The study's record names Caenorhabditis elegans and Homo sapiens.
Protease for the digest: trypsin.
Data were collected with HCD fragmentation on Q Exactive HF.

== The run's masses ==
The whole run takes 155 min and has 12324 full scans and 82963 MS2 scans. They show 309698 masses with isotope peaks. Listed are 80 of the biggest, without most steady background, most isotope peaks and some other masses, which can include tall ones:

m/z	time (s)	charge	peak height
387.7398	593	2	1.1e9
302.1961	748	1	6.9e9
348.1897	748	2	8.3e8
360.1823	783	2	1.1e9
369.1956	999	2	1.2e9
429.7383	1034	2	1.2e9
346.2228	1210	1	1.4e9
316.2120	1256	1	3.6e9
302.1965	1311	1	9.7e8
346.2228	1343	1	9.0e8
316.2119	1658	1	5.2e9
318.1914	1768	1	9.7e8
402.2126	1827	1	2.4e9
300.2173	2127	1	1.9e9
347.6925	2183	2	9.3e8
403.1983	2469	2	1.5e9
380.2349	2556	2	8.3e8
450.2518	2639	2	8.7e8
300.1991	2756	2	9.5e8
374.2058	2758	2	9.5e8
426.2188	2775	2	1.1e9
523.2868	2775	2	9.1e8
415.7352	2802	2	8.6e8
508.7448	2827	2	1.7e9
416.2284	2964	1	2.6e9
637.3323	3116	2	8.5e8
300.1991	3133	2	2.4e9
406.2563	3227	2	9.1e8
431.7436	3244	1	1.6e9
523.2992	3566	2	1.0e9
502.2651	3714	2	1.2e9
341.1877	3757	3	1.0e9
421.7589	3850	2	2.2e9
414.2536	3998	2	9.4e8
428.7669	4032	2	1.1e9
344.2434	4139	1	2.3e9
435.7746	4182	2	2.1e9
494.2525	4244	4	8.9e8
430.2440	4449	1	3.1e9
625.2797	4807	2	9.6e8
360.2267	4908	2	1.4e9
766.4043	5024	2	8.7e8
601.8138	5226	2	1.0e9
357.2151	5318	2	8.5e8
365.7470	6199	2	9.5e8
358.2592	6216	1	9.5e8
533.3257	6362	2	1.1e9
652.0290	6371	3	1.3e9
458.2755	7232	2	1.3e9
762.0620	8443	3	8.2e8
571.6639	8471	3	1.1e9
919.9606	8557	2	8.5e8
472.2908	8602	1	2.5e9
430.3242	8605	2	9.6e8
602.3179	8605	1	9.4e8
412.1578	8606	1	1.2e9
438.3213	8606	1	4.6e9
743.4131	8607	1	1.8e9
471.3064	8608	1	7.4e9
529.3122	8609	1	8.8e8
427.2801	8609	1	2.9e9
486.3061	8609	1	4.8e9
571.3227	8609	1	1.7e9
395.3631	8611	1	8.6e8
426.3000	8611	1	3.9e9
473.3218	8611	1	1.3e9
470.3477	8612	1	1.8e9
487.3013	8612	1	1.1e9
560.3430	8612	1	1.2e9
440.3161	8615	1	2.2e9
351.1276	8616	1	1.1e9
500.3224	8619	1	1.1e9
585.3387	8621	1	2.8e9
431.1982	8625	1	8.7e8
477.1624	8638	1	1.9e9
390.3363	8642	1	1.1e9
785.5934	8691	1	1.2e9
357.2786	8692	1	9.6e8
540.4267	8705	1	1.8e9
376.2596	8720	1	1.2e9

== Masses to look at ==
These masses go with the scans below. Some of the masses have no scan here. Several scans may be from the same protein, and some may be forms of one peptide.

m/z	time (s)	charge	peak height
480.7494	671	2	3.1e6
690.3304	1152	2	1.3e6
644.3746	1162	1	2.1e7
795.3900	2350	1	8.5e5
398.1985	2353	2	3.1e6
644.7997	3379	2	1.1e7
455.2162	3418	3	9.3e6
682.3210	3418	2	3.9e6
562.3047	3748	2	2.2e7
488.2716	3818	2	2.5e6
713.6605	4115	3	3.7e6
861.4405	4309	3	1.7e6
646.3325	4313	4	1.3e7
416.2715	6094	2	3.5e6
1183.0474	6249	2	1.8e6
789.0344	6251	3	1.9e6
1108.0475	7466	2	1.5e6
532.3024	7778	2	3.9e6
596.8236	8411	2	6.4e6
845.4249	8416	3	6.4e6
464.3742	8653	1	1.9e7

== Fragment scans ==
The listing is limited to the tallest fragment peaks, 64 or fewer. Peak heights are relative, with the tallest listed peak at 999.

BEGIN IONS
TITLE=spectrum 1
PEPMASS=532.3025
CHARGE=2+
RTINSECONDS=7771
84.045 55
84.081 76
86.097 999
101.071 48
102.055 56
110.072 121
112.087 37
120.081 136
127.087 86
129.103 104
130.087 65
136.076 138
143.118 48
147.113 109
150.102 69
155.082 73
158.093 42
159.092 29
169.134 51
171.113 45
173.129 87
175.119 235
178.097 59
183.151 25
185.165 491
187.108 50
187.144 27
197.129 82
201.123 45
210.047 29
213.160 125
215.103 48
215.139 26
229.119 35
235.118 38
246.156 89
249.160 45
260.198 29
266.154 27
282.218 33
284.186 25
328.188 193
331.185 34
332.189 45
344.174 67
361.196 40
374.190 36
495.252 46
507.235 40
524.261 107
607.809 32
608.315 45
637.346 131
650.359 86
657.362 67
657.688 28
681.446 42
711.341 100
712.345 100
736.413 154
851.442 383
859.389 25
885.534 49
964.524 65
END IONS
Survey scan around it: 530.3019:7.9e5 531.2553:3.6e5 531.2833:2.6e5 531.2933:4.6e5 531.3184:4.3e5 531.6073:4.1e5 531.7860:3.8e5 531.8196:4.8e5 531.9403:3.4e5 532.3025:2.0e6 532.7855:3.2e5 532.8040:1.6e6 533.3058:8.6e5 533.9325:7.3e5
Fragment annotation: {"Imm-L/I": 86.10, "Imm-R-NH3": 112.09, "Imm-Y": 136.08, "y1-NH3": 158.09, "Imm-W": 159.09, "y1": 175.12, "a2": 185.17, "internal DV-CO": 187.11, "internal LD-CO": 201.12, "b2": 213.16, "internal DV": 215.10, "internal LD": 229.12, "b3": 328.19, "y2-NH3": 344.17, "y2": 361.20, "y3-NH3": 507.24, "y3": 524.26, "y4": 637.35, "y5": 736.41, "y6": 851.44, "y7": 964.52}
ID: VLDVIYWR - very high, 99%

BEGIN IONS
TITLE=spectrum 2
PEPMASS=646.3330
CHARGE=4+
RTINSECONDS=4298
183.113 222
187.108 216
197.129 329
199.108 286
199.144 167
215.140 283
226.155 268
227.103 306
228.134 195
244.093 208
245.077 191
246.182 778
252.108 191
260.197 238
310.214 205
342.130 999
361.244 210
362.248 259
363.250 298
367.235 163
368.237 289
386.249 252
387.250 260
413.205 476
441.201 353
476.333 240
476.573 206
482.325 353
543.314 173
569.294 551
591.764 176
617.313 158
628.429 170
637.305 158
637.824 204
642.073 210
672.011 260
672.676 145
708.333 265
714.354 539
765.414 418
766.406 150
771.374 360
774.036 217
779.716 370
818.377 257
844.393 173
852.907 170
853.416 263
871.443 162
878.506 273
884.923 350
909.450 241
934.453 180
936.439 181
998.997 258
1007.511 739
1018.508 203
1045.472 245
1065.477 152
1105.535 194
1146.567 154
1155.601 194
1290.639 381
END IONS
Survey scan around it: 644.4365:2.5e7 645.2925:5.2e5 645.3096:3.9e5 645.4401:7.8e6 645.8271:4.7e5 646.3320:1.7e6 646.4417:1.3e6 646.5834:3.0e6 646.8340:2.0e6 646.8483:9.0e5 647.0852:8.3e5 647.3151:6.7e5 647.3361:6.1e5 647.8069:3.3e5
Fragment annotation: {"internal VP": 197.13, "b2": 226.16, "b4-NH3(2+)": 227.10, "internal NE": 244.09, "internal ED": 245.08, "y2": 246.18, "internal NH": 252.11, "internal PVL": 310.21, "internal PED": 342.13, "internal PEDV": 441.20, "y13(3+)": 476.57, "y5": 543.31, "b5": 569.29, "y11(2+)": 617.31, "b11-H2O(2+)": 637.82, "precursor-NH3(4+)": 642.07, "y18(3+)": 672.01, "y13(2+)": 714.35, "b7": 765.41, "y14(2+)": 771.37, "b21(3+)": 779.72, "y15-NH3(2+)": 844.39, "y15(2+)": 852.91, "b8": 878.51, "y16(2+)": 909.45, "y18-NH3(2+)": 999.00, "y18(2+)": 1007.51, "b10": 1155.60, "y12": 1290.64}
ID: KPEDVPVLYNHGGAYNERPAEVK - high, 90%

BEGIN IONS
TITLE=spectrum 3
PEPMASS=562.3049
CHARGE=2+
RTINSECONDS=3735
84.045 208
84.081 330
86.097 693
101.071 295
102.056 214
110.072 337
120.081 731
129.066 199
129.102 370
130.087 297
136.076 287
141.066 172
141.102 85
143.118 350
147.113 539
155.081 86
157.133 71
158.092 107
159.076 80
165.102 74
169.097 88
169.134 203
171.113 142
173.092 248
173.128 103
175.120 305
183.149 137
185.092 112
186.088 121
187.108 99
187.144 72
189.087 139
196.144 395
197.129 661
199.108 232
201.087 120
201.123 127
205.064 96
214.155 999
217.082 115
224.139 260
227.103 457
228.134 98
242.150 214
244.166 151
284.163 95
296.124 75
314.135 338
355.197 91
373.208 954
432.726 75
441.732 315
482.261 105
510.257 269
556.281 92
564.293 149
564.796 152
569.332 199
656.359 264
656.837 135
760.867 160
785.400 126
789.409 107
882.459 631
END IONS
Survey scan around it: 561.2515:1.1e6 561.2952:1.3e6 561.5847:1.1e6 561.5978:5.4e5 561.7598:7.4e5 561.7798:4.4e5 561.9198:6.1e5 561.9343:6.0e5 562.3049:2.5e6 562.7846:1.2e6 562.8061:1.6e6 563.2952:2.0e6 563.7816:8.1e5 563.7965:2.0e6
Fragment annotation: {"Imm-E-H2O": 84.05, "Imm-K-NH3": 84.08, "Imm-L/I": 86.10, "a1": 101.07, "Imm-E": 102.06, "y1-H2O": 129.10, "y1-NH3": 130.09, "y1": 147.11, "a2": 214.16, "b2-H2O": 224.14, "b2": 242.15, "internal SPV": 284.16, "internal PES-H2O": 296.12, "internal PES": 314.14, "y3-H2O": 355.20, "y3": 373.21, "y8-H2O(2+)": 432.73, "y8(2+)": 441.73, "internal PESPV": 510.26, "y5": 569.33, "y6": 656.36, "y7": 785.40, "y8": 882.46}
ID: QLPESPVPEK - very high, 99%

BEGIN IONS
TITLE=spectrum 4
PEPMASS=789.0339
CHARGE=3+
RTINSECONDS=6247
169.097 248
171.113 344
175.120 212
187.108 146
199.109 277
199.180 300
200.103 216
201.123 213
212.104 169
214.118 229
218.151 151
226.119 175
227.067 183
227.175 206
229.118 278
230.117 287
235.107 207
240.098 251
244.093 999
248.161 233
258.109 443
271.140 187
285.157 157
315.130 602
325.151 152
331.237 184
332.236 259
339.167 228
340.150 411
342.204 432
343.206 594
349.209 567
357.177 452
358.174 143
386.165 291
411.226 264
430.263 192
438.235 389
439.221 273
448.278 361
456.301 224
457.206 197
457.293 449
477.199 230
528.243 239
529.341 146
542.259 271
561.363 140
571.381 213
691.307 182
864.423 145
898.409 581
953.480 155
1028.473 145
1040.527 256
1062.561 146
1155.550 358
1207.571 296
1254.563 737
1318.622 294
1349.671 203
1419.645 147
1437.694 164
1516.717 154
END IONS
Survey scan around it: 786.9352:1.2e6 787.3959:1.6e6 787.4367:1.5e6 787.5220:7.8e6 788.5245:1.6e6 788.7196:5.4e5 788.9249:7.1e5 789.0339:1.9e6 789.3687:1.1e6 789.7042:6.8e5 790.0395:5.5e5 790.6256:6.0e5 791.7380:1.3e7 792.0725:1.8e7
Fragment annotation: {"internal AAA": 214.12, "b2-NH3": 227.07, "b2": 244.09, "y2": 248.16, "internal QAA": 271.14, "internal AAAA": 285.16, "b3": 315.13, "y3": 349.21, "internal ASPT": 357.18, "a4": 358.17, "b4": 386.17, "y7-NH3(2+)": 411.23, "y4-H2O": 430.26, "y4": 448.28, "b5": 457.21, "internal PTYD": 477.20, "b6": 528.24, "y5": 561.36, "b7": 691.31, "y8": 953.48, "y9": 1040.53, "y10": 1155.55, "y11": 1318.62, "y12": 1419.65, "y13": 1516.72}
ID: DQAAAAYASPTYDSDNYIVTTK - very high, 99%

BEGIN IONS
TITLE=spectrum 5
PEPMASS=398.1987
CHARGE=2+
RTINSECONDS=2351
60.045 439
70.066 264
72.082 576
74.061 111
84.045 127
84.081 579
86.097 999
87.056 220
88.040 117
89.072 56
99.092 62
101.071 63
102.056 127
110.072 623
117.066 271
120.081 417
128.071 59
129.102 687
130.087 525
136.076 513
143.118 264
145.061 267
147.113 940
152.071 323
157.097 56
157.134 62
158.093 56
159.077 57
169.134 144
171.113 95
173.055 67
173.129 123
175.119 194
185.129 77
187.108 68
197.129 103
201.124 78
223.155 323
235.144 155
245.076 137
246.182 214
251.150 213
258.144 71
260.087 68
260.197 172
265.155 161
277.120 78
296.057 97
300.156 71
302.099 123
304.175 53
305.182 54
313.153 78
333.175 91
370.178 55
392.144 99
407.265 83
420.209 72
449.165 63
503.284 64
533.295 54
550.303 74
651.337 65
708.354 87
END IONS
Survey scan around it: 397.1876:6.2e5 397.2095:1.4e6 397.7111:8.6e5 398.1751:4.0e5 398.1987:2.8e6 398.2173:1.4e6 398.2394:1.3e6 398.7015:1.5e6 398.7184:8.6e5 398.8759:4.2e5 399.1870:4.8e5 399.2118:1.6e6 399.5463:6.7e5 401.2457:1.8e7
Fragment annotation: {"a1": 60.05, "Imm-E-H2O": 84.05, "Imm-K-NH3": 84.08, "Imm-L/I": 86.10, "Imm-D": 88.04, "Imm-E": 102.06, "a2": 117.07, "Imm-F": 120.08, "y1-H2O": 129.10, "y1-NH3": 130.09, "b2": 145.06, "y1": 147.11, "b3": 260.09, "y2": 260.20, "internal GDE": 302.10, "internal DEF": 392.14, "y3": 407.27, "internal GDEF": 449.17, "y5": 651.34, "y6": 708.35}
ID: SGDEFIK - very high, 99%

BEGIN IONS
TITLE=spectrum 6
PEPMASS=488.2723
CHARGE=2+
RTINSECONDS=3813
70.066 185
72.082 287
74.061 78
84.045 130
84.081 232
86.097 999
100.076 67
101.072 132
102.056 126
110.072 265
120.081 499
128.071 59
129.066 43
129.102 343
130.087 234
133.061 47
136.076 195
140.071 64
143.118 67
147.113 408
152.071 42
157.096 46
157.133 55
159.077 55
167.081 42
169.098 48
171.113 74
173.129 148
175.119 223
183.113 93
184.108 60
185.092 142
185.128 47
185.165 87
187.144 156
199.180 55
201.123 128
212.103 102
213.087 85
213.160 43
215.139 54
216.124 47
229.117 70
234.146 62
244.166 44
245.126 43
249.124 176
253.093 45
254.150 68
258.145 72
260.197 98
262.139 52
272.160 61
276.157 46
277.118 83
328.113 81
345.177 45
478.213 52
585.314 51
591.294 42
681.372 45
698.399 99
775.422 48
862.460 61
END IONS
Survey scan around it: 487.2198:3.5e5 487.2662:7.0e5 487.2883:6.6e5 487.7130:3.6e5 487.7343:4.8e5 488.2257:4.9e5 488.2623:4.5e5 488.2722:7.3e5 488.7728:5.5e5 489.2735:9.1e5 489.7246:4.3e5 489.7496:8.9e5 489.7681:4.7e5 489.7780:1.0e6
Fragment annotation: {"Imm-E-H2O": 84.05, "Imm-K-NH3": 84.08, "Imm-L/I": 86.10, "Imm-E": 102.06, "y1-H2O": 129.10, "y1-NH3": 130.09, "y1": 147.11, "a2": 173.13, "b2-H2O": 183.11, "b2": 201.12, "y2": 234.15, "a3": 244.17, "b3-H2O": 254.15, "b3": 272.16, "y3-H2O": 345.18, "y4": 478.21, "y5": 591.29, "y7": 775.42, "y8": 862.46}
ID: ISALLDESK - very high, 99%

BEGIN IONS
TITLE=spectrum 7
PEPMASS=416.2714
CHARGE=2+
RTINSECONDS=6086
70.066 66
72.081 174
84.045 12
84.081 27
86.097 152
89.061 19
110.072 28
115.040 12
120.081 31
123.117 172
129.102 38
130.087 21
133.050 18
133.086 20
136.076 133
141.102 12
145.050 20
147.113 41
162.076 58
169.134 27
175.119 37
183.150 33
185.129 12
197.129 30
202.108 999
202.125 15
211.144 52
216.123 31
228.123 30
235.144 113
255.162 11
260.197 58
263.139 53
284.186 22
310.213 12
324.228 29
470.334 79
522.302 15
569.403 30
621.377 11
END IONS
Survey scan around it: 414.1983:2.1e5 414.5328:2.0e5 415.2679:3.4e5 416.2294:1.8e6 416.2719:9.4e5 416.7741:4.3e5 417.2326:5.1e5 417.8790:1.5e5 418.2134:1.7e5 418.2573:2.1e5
Fragment annotation: {"Imm-P": 70.07, "Imm-V": 72.08, "Imm-K-NH3": 84.08, "Imm-L/I": 86.10, "y1-H2O": 129.10, "y1-NH3": 130.09, "Imm-Y": 136.08, "y1": 147.11, "a2": 235.14, "y2": 260.20, "b2": 263.14, "internal VPI": 310.21, "internal PIL": 324.23, "y4": 470.33, "y5": 569.40}
ID: VYVPILK - low, 60%

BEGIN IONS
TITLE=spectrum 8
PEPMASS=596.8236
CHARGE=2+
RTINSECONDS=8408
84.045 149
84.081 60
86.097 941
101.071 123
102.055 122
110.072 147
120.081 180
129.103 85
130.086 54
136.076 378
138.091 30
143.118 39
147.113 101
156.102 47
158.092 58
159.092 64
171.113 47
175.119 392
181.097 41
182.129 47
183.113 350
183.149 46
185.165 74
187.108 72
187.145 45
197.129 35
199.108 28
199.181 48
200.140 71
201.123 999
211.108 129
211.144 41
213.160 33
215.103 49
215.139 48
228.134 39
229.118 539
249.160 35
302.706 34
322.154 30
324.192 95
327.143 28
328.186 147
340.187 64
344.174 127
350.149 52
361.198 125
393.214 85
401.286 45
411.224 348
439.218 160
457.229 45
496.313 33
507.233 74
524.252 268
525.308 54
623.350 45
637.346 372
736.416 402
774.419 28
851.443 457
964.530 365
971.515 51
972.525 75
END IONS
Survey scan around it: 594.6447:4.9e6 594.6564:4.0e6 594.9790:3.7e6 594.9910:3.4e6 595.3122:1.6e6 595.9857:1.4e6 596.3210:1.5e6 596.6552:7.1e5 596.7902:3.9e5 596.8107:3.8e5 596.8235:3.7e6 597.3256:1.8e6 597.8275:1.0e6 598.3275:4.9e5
Against scan 1, the neutral mass is about 129.04 Da heavier. The peaks in common include that scan's y1, y2, y4, y5, y6 and y7. Moved by the same mass: scan 1's b3 to 457.23 (b4 here).
Fragment annotation: {"Imm-E-H2O": 84.05, "Imm-L/I": 86.10, "a1": 102.06, "Imm-Y": 136.08, "y1-NH3": 158.09, "Imm-W": 159.09, "y1": 175.12, "internal VL-CO": 185.17, "internal DV-CO": 187.11, "a2": 201.12, "b2-H2O": 211.11, "internal VL": 213.16, "internal DV": 215.10, "b2": 229.12, "internal YW-CO": 322.15, "b3-H2O": 324.19, "internal VLD": 328.19, "y2-NH3": 344.17, "internal YW": 350.15, "y2": 361.20, "b4-H2O": 439.22, "b4": 457.23, "y3-NH3": 507.23, "y4": 637.35, "y5": 736.42, "y6": 851.44, "y7": 964.53}
ID: EVLDVIYWR - very high, 99%

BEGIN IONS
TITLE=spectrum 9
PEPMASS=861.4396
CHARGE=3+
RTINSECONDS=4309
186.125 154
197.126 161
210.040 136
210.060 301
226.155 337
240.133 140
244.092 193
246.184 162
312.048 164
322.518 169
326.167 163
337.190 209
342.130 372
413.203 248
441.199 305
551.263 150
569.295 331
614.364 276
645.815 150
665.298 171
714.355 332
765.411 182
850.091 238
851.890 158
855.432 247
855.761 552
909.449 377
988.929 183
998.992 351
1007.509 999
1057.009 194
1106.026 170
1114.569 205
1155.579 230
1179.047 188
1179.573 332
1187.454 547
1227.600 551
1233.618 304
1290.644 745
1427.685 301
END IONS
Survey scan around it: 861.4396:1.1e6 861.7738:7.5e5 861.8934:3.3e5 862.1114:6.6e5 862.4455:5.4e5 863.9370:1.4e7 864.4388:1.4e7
Same neutral mass as scan 2, in a different charge state and at about the same time. Shared peaks include scan 2's b2, b5, b7, y2, y12, y13(2+), y16(2+) and y18(2+).
Fragment annotation: {"b2": 226.16, "internal NE": 244.09, "y2": 246.18, "b3-H2O": 337.19, "internal PED": 342.13, "internal PEDV": 441.20, "b5": 569.30, "y12(2+)": 645.82, "y13(2+)": 714.36, "b7": 765.41, "precursor-H2O(3+)": 855.43, "precursor-NH3(3+)": 855.76, "y16(2+)": 909.45, "y18-NH3(2+)": 998.99, "y18(2+)": 1007.51, "y20-NH3(2+)": 1106.03, "y20(2+)": 1114.57, "y22(2+)": 1227.60, "y11": 1233.62, "y12": 1290.64, "y13": 1427.69}
ID: KPEDVPVLYNHGGAYNERPAEVK - high, 90%

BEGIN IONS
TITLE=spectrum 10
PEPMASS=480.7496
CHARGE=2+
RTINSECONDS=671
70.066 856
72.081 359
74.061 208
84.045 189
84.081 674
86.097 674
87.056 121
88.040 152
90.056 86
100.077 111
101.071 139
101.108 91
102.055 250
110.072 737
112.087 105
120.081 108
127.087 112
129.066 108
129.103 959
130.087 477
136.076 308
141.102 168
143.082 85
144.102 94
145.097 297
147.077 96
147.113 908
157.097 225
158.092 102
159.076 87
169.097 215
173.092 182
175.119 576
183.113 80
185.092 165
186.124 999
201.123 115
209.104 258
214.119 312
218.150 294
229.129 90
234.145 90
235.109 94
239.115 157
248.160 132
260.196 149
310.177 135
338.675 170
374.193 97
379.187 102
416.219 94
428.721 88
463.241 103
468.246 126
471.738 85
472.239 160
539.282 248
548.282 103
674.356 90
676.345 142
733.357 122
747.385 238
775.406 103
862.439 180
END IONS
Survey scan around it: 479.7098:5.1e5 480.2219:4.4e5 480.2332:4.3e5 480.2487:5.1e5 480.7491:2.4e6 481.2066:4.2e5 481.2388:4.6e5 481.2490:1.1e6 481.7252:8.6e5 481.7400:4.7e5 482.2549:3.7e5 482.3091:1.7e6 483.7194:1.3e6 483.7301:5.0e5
Fragment annotation: {"Imm-V": 72.08, "Imm-T": 74.06, "Imm-K-NH3": 84.08, "a1": 87.06, "Imm-K": 101.11, "Imm-H": 110.07, "y1-H2O": 129.10, "y1-NH3": 130.09, "Imm-Y": 136.08, "y1": 147.11, "a2": 186.12, "b2": 214.12, "y2": 248.16, "y6(2+)": 338.68, "y7(2+)": 374.19, "y4": 468.25, "precursor-NH3(2+)": 472.24, "y5": 539.28, "y6": 676.35, "y7": 747.39}
ID: NVAHAGYTK - very high, 99%

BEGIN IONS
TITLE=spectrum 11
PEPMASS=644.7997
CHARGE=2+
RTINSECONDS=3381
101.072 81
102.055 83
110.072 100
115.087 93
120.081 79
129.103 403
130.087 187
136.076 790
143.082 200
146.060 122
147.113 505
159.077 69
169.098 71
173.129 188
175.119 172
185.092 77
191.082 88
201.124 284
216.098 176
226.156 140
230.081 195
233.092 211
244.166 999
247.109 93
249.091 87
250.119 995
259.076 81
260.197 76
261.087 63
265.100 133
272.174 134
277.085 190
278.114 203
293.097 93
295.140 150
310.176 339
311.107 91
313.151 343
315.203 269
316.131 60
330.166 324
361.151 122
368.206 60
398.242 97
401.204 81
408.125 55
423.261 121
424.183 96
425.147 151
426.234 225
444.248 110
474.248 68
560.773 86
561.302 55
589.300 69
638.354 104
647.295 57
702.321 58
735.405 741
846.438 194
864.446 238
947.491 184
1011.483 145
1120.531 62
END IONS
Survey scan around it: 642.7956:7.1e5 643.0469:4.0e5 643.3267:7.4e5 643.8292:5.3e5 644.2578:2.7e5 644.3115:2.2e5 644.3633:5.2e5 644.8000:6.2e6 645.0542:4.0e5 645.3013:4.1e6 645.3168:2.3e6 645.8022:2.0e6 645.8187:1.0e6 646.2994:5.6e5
Fragment annotation: {"Imm-Q": 101.07, "Imm-E": 102.06, "y1-H2O": 129.10, "y1-NH3": 130.09, "Imm-Y": 136.08, "y1": 147.11, "internal PS": 185.09, "internal SQ": 216.10, "internal M(ox)E-CO": 249.09, "a2": 250.12, "internal M(ox)E-H2O": 259.08, "b2-NH3": 261.09, "internal M(ox)E": 277.09, "b2": 278.11, "internal PSQ-H2O": 295.14, "y2": 310.18, "internal YM(ox)": 311.11, "internal PSQ": 313.15, "b3-CH4SO": 361.15, "y6(2+)": 368.21, "b3-NH3": 408.13, "y3": 423.26, "b3": 425.15, "internal PSQI": 426.23, "internal PSQIY": 589.30, "y5": 638.35, "y6": 735.41, "y7-H2O": 846.44, "y7": 864.45, "y8-CH4SO": 947.49, "y8": 1011.48}
ID: NYM(ox)EPSQIYK - very high, 99%

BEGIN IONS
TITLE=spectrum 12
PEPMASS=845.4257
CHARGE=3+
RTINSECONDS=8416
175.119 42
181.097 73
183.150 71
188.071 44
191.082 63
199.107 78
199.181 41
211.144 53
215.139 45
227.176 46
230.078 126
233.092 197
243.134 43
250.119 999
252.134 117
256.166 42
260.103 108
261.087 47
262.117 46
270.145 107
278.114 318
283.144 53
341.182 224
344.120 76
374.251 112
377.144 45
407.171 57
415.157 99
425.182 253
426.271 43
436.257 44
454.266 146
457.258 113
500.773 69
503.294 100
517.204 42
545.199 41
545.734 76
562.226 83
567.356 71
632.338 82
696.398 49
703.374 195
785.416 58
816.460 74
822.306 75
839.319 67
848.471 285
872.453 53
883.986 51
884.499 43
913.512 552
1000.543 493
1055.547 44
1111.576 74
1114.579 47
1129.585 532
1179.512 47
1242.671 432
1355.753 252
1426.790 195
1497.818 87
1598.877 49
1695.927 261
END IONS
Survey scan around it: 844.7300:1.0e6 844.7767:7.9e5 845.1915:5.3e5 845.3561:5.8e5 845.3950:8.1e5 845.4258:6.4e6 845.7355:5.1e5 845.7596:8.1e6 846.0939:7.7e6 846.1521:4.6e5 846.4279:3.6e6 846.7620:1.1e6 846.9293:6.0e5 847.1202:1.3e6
Fragment annotation: {"internal PT-H2O": 181.10, "internal PI-CO": 183.15, "internal PT": 199.11, "internal LL-CO": 199.18, "internal PI": 211.14, "internal LE-CO": 215.14, "internal LL": 227.18, "internal ND": 230.08, "internal LE": 243.13, "a2": 250.12, "internal APT-H2O": 252.13, "internal AAL": 256.17, "b2-H2O": 260.10, "b2-NH3": 261.09, "internal FN": 262.12, "internal APT": 270.15, "b2": 278.11, "internal APTA": 341.18, "internal NDN": 344.12, "y3": 374.25, "internal FND": 377.14, "b3-H2O": 407.17, "internal NDNA": 415.16, "b3": 425.18, "internal PTAAL": 454.27, "y8(2+)": 457.26, "y9(2+)": 500.77, "y4": 503.29, "y5": 632.34, "y6": 703.37, "y7": 816.46, "b7-NH3": 822.31, "y16(2+)": 848.47, "y17(2+)": 883.99, "y8": 913.51, "y9": 1000.54, "y20(2+)": 1055.55, "y10-H2O": 1111.58, "y10": 1129.59, "b11": 1179.51, "y11": 1242.67, "y12": 1355.75, "y13": 1426.79, "y14": 1497.82, "y15": 1598.88, "y16": 1695.93}
ID: NYFNDNAPTAALLESPIAEEARK - very high, 99%

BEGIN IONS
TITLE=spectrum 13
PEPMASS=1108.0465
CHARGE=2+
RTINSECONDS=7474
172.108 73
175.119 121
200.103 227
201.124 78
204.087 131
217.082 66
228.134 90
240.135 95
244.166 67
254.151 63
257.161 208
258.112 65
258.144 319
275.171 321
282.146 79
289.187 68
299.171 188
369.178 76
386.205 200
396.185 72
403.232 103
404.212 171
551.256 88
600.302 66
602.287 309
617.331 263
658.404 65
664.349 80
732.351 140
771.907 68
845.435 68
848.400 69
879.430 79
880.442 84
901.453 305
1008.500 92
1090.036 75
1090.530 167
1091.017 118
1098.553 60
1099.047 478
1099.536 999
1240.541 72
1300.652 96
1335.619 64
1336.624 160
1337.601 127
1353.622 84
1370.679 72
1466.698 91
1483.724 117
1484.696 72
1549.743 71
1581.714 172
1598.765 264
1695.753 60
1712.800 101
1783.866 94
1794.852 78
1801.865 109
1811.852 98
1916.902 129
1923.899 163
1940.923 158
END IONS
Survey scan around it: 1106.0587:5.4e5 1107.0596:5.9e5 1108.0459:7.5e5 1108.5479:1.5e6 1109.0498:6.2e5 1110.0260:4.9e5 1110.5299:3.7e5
Fragment annotation: {"a2": 172.11, "b2": 200.10, "y2-H2O": 257.16, "y2-NH3": 258.14, "y2": 275.17, "b3-NH3": 282.15, "b3": 299.17, "y3-H2O": 386.21, "b4-H2O": 396.19, "y3": 404.21, "y5-NH3": 600.30, "y5": 617.33, "y6": 732.35, "y13(2+)": 771.91, "y7": 845.44, "b16-NH3(2+)": 848.40, "y16(2+)": 901.45, "y18(2+)": 1008.50, "precursor-H2O(2+)": 1099.05, "precursor-NH3(2+)": 1099.54, "b12-NH3": 1240.54, "b13-NH3": 1353.62, "b13": 1370.68, "b14-NH3": 1466.70, "b14": 1483.72, "b15-NH3": 1581.71, "b15": 1598.77, "b16-NH3": 1695.75, "b16": 1712.80, "y16-H2O": 1783.87, "b17-NH3": 1794.85, "y16": 1801.87, "b17": 1811.85, "y17": 1916.90, "b18-NH3": 1923.90, "b18": 1940.92}
ID: QAVDSGDEIGRELLDNVEQK - very high, 99%

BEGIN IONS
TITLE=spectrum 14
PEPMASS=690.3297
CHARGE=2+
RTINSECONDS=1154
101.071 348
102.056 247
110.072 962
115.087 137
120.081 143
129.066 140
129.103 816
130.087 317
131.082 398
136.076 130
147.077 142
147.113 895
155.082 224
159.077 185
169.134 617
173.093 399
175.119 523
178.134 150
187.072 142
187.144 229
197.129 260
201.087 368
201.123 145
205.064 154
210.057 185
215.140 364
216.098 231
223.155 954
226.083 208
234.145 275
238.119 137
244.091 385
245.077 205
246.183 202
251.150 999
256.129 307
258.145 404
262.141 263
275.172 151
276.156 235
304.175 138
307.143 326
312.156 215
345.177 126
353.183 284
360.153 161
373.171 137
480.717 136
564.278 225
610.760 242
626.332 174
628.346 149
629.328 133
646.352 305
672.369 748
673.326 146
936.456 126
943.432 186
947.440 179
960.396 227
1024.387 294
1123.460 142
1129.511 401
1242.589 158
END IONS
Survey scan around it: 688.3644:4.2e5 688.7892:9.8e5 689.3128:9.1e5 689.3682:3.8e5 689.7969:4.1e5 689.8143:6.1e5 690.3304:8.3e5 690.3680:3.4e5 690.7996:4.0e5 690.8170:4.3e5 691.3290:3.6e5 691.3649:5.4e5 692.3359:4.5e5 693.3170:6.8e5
Fragment annotation: {"Imm-H": 110.07, "y1-H2O": 129.10, "y1-NH3": 130.09, "y1": 147.11, "internal ASG": 216.10, "a2": 223.16, "internal ADG": 244.09, "b2": 251.15, "internal SGL": 258.15, "b3-H2O": 304.18, "y2": 307.14, "b7(2+)": 373.17, "b10(2+)": 480.72, "y5": 564.28, "y9": 943.43, "y11": 1129.51, "y12": 1242.59}
ID: HLADGNHASGLC(cam)K - very high, 99%

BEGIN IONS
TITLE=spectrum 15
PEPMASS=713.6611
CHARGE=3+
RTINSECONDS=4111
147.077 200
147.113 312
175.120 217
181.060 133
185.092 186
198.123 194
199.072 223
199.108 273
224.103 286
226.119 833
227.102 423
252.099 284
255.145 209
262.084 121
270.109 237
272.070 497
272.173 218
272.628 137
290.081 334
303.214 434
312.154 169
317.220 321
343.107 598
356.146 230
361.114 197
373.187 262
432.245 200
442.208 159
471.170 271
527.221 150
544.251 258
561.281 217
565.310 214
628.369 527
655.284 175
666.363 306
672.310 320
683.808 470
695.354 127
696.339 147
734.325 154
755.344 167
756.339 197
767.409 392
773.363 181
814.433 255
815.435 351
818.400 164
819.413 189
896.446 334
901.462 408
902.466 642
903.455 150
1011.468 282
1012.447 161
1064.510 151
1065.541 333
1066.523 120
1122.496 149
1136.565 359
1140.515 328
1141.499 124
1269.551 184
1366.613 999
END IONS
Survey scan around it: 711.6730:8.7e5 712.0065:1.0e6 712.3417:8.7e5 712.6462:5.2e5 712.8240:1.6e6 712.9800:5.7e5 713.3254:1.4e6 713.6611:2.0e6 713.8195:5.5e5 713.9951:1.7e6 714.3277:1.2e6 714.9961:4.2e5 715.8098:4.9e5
Fragment annotation: {"y1": 147.11, "a2": 198.12, "internal TP": 199.11, "b2": 226.12, "internal PE": 227.10, "y2": 303.21, "internal PEE": 356.15, "b3": 373.19, "internal PEED": 471.17, "b5-NH3": 527.22, "b5": 544.25, "y4": 565.31, "b6-NH3": 655.28, "y5": 666.36, "b6": 672.31, "y11(2+)": 683.81, "y12(2+)": 734.33, "b7-H2O": 755.34, "b7-NH3": 756.34, "y6": 767.41, "b7": 773.36, "y7": 896.45, "y8": 1011.47, "y17-H2O(2+)": 1012.45, "y9-H2O": 1122.50, "y9": 1140.52, "y10": 1269.55, "y11": 1366.61}
ID: PQFGNQTPEEDETTFDRK - very high, 99%

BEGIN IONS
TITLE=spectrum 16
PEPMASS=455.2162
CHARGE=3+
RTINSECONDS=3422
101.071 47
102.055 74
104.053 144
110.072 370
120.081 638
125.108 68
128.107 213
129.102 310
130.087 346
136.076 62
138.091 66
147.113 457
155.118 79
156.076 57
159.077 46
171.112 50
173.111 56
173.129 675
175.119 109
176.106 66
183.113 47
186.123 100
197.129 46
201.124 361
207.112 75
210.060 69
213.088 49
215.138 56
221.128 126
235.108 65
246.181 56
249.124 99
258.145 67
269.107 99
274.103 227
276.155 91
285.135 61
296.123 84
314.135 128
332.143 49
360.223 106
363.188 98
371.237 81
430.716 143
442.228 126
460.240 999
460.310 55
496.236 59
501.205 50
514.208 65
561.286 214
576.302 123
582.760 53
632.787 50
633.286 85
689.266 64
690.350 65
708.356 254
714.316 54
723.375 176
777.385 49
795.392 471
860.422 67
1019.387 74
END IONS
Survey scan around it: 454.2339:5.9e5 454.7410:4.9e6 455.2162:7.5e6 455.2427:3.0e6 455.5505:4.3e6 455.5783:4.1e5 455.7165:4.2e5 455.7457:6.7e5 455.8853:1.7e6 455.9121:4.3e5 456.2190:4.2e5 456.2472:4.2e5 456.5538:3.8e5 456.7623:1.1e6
Fragment annotation: {"Imm-M": 104.05, "Imm-H": 110.07, "Imm-F": 120.08, "y1-H2O": 129.10, "y1-NH3": 130.09, "y1": 147.11, "internal TG": 159.08, "a2": 173.13, "b2-H2O": 183.11, "b2": 201.12, "internal FT-CO": 221.13, "y2": 246.18, "internal FT": 249.12, "b3": 258.15, "internal MH": 269.11, "internal TGD": 274.10, "internal HF": 285.14, "y3": 360.22, "y7(2+)": 430.72, "y8(2+)": 496.24, "y5": 576.30, "y11(2+)": 632.79, "y6": 723.38, "y7": 860.42}
ID: VTGDMHFTDNVK - very high, 99%

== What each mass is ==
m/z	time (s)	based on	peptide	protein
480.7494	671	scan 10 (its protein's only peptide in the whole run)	NVAHAGYTK	glh-2 (rests on one peptide)
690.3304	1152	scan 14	HLADGNHASGLC(cam)K	C39D10.7
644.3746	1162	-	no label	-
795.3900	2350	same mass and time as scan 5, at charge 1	SGDEFIK	ret-1
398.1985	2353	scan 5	SGDEFIK	ret-1
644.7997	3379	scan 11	NYM(ox)EPSQIYK	C39D10.7
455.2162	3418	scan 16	VTGDMHFTDNVK	C39D10.7
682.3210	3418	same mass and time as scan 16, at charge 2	VTGDMHFTDNVK	C39D10.7
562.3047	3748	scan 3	QLPESPVPEK	ret-1
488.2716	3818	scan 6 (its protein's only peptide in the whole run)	ISALLDESK	alh-5 (rests on one peptide)
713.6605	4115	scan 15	PQFGNQTPEEDETTFDRK	ret-1
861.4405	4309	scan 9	KPEDVPVLYNHGGAYNERPAEVK	C39D10.7
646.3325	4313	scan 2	KPEDVPVLYNHGGAYNERPAEVK	C39D10.7
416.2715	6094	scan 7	VYVPILK (uncertain)	C39D10.7, if the peptide is right
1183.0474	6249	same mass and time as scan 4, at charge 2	DQAAAAYASPTYDSDNYIVTTK	C39D10.7
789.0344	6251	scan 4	DQAAAAYASPTYDSDNYIVTTK	C39D10.7
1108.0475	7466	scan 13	QAVDSGDEIGRELLDNVEQK	ret-1
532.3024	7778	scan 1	VLDVIYWR	ret-1
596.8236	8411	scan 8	EVLDVIYWR	a variant or close relative of ret-1
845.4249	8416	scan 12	NYFNDNAPTAALLESPIAEEARK	ret-1
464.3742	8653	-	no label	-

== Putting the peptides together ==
- Scans 1, 3, 5, 8, 12, 13 and 15: 7 peptides of Reticulon-like protein (ret-1, G5EDI2) or of its close relatives.
- Scans 2, 4, 9, 11, 14 and 16: 5 peptides of Chitin-binding type-2 domain-containing protein (C39D10.7, Q18529). These scans cover residues 157-178, 191-202, 392-414, 471-480 and 562-574 of its 1171 residues. Scan 7 may belong here too.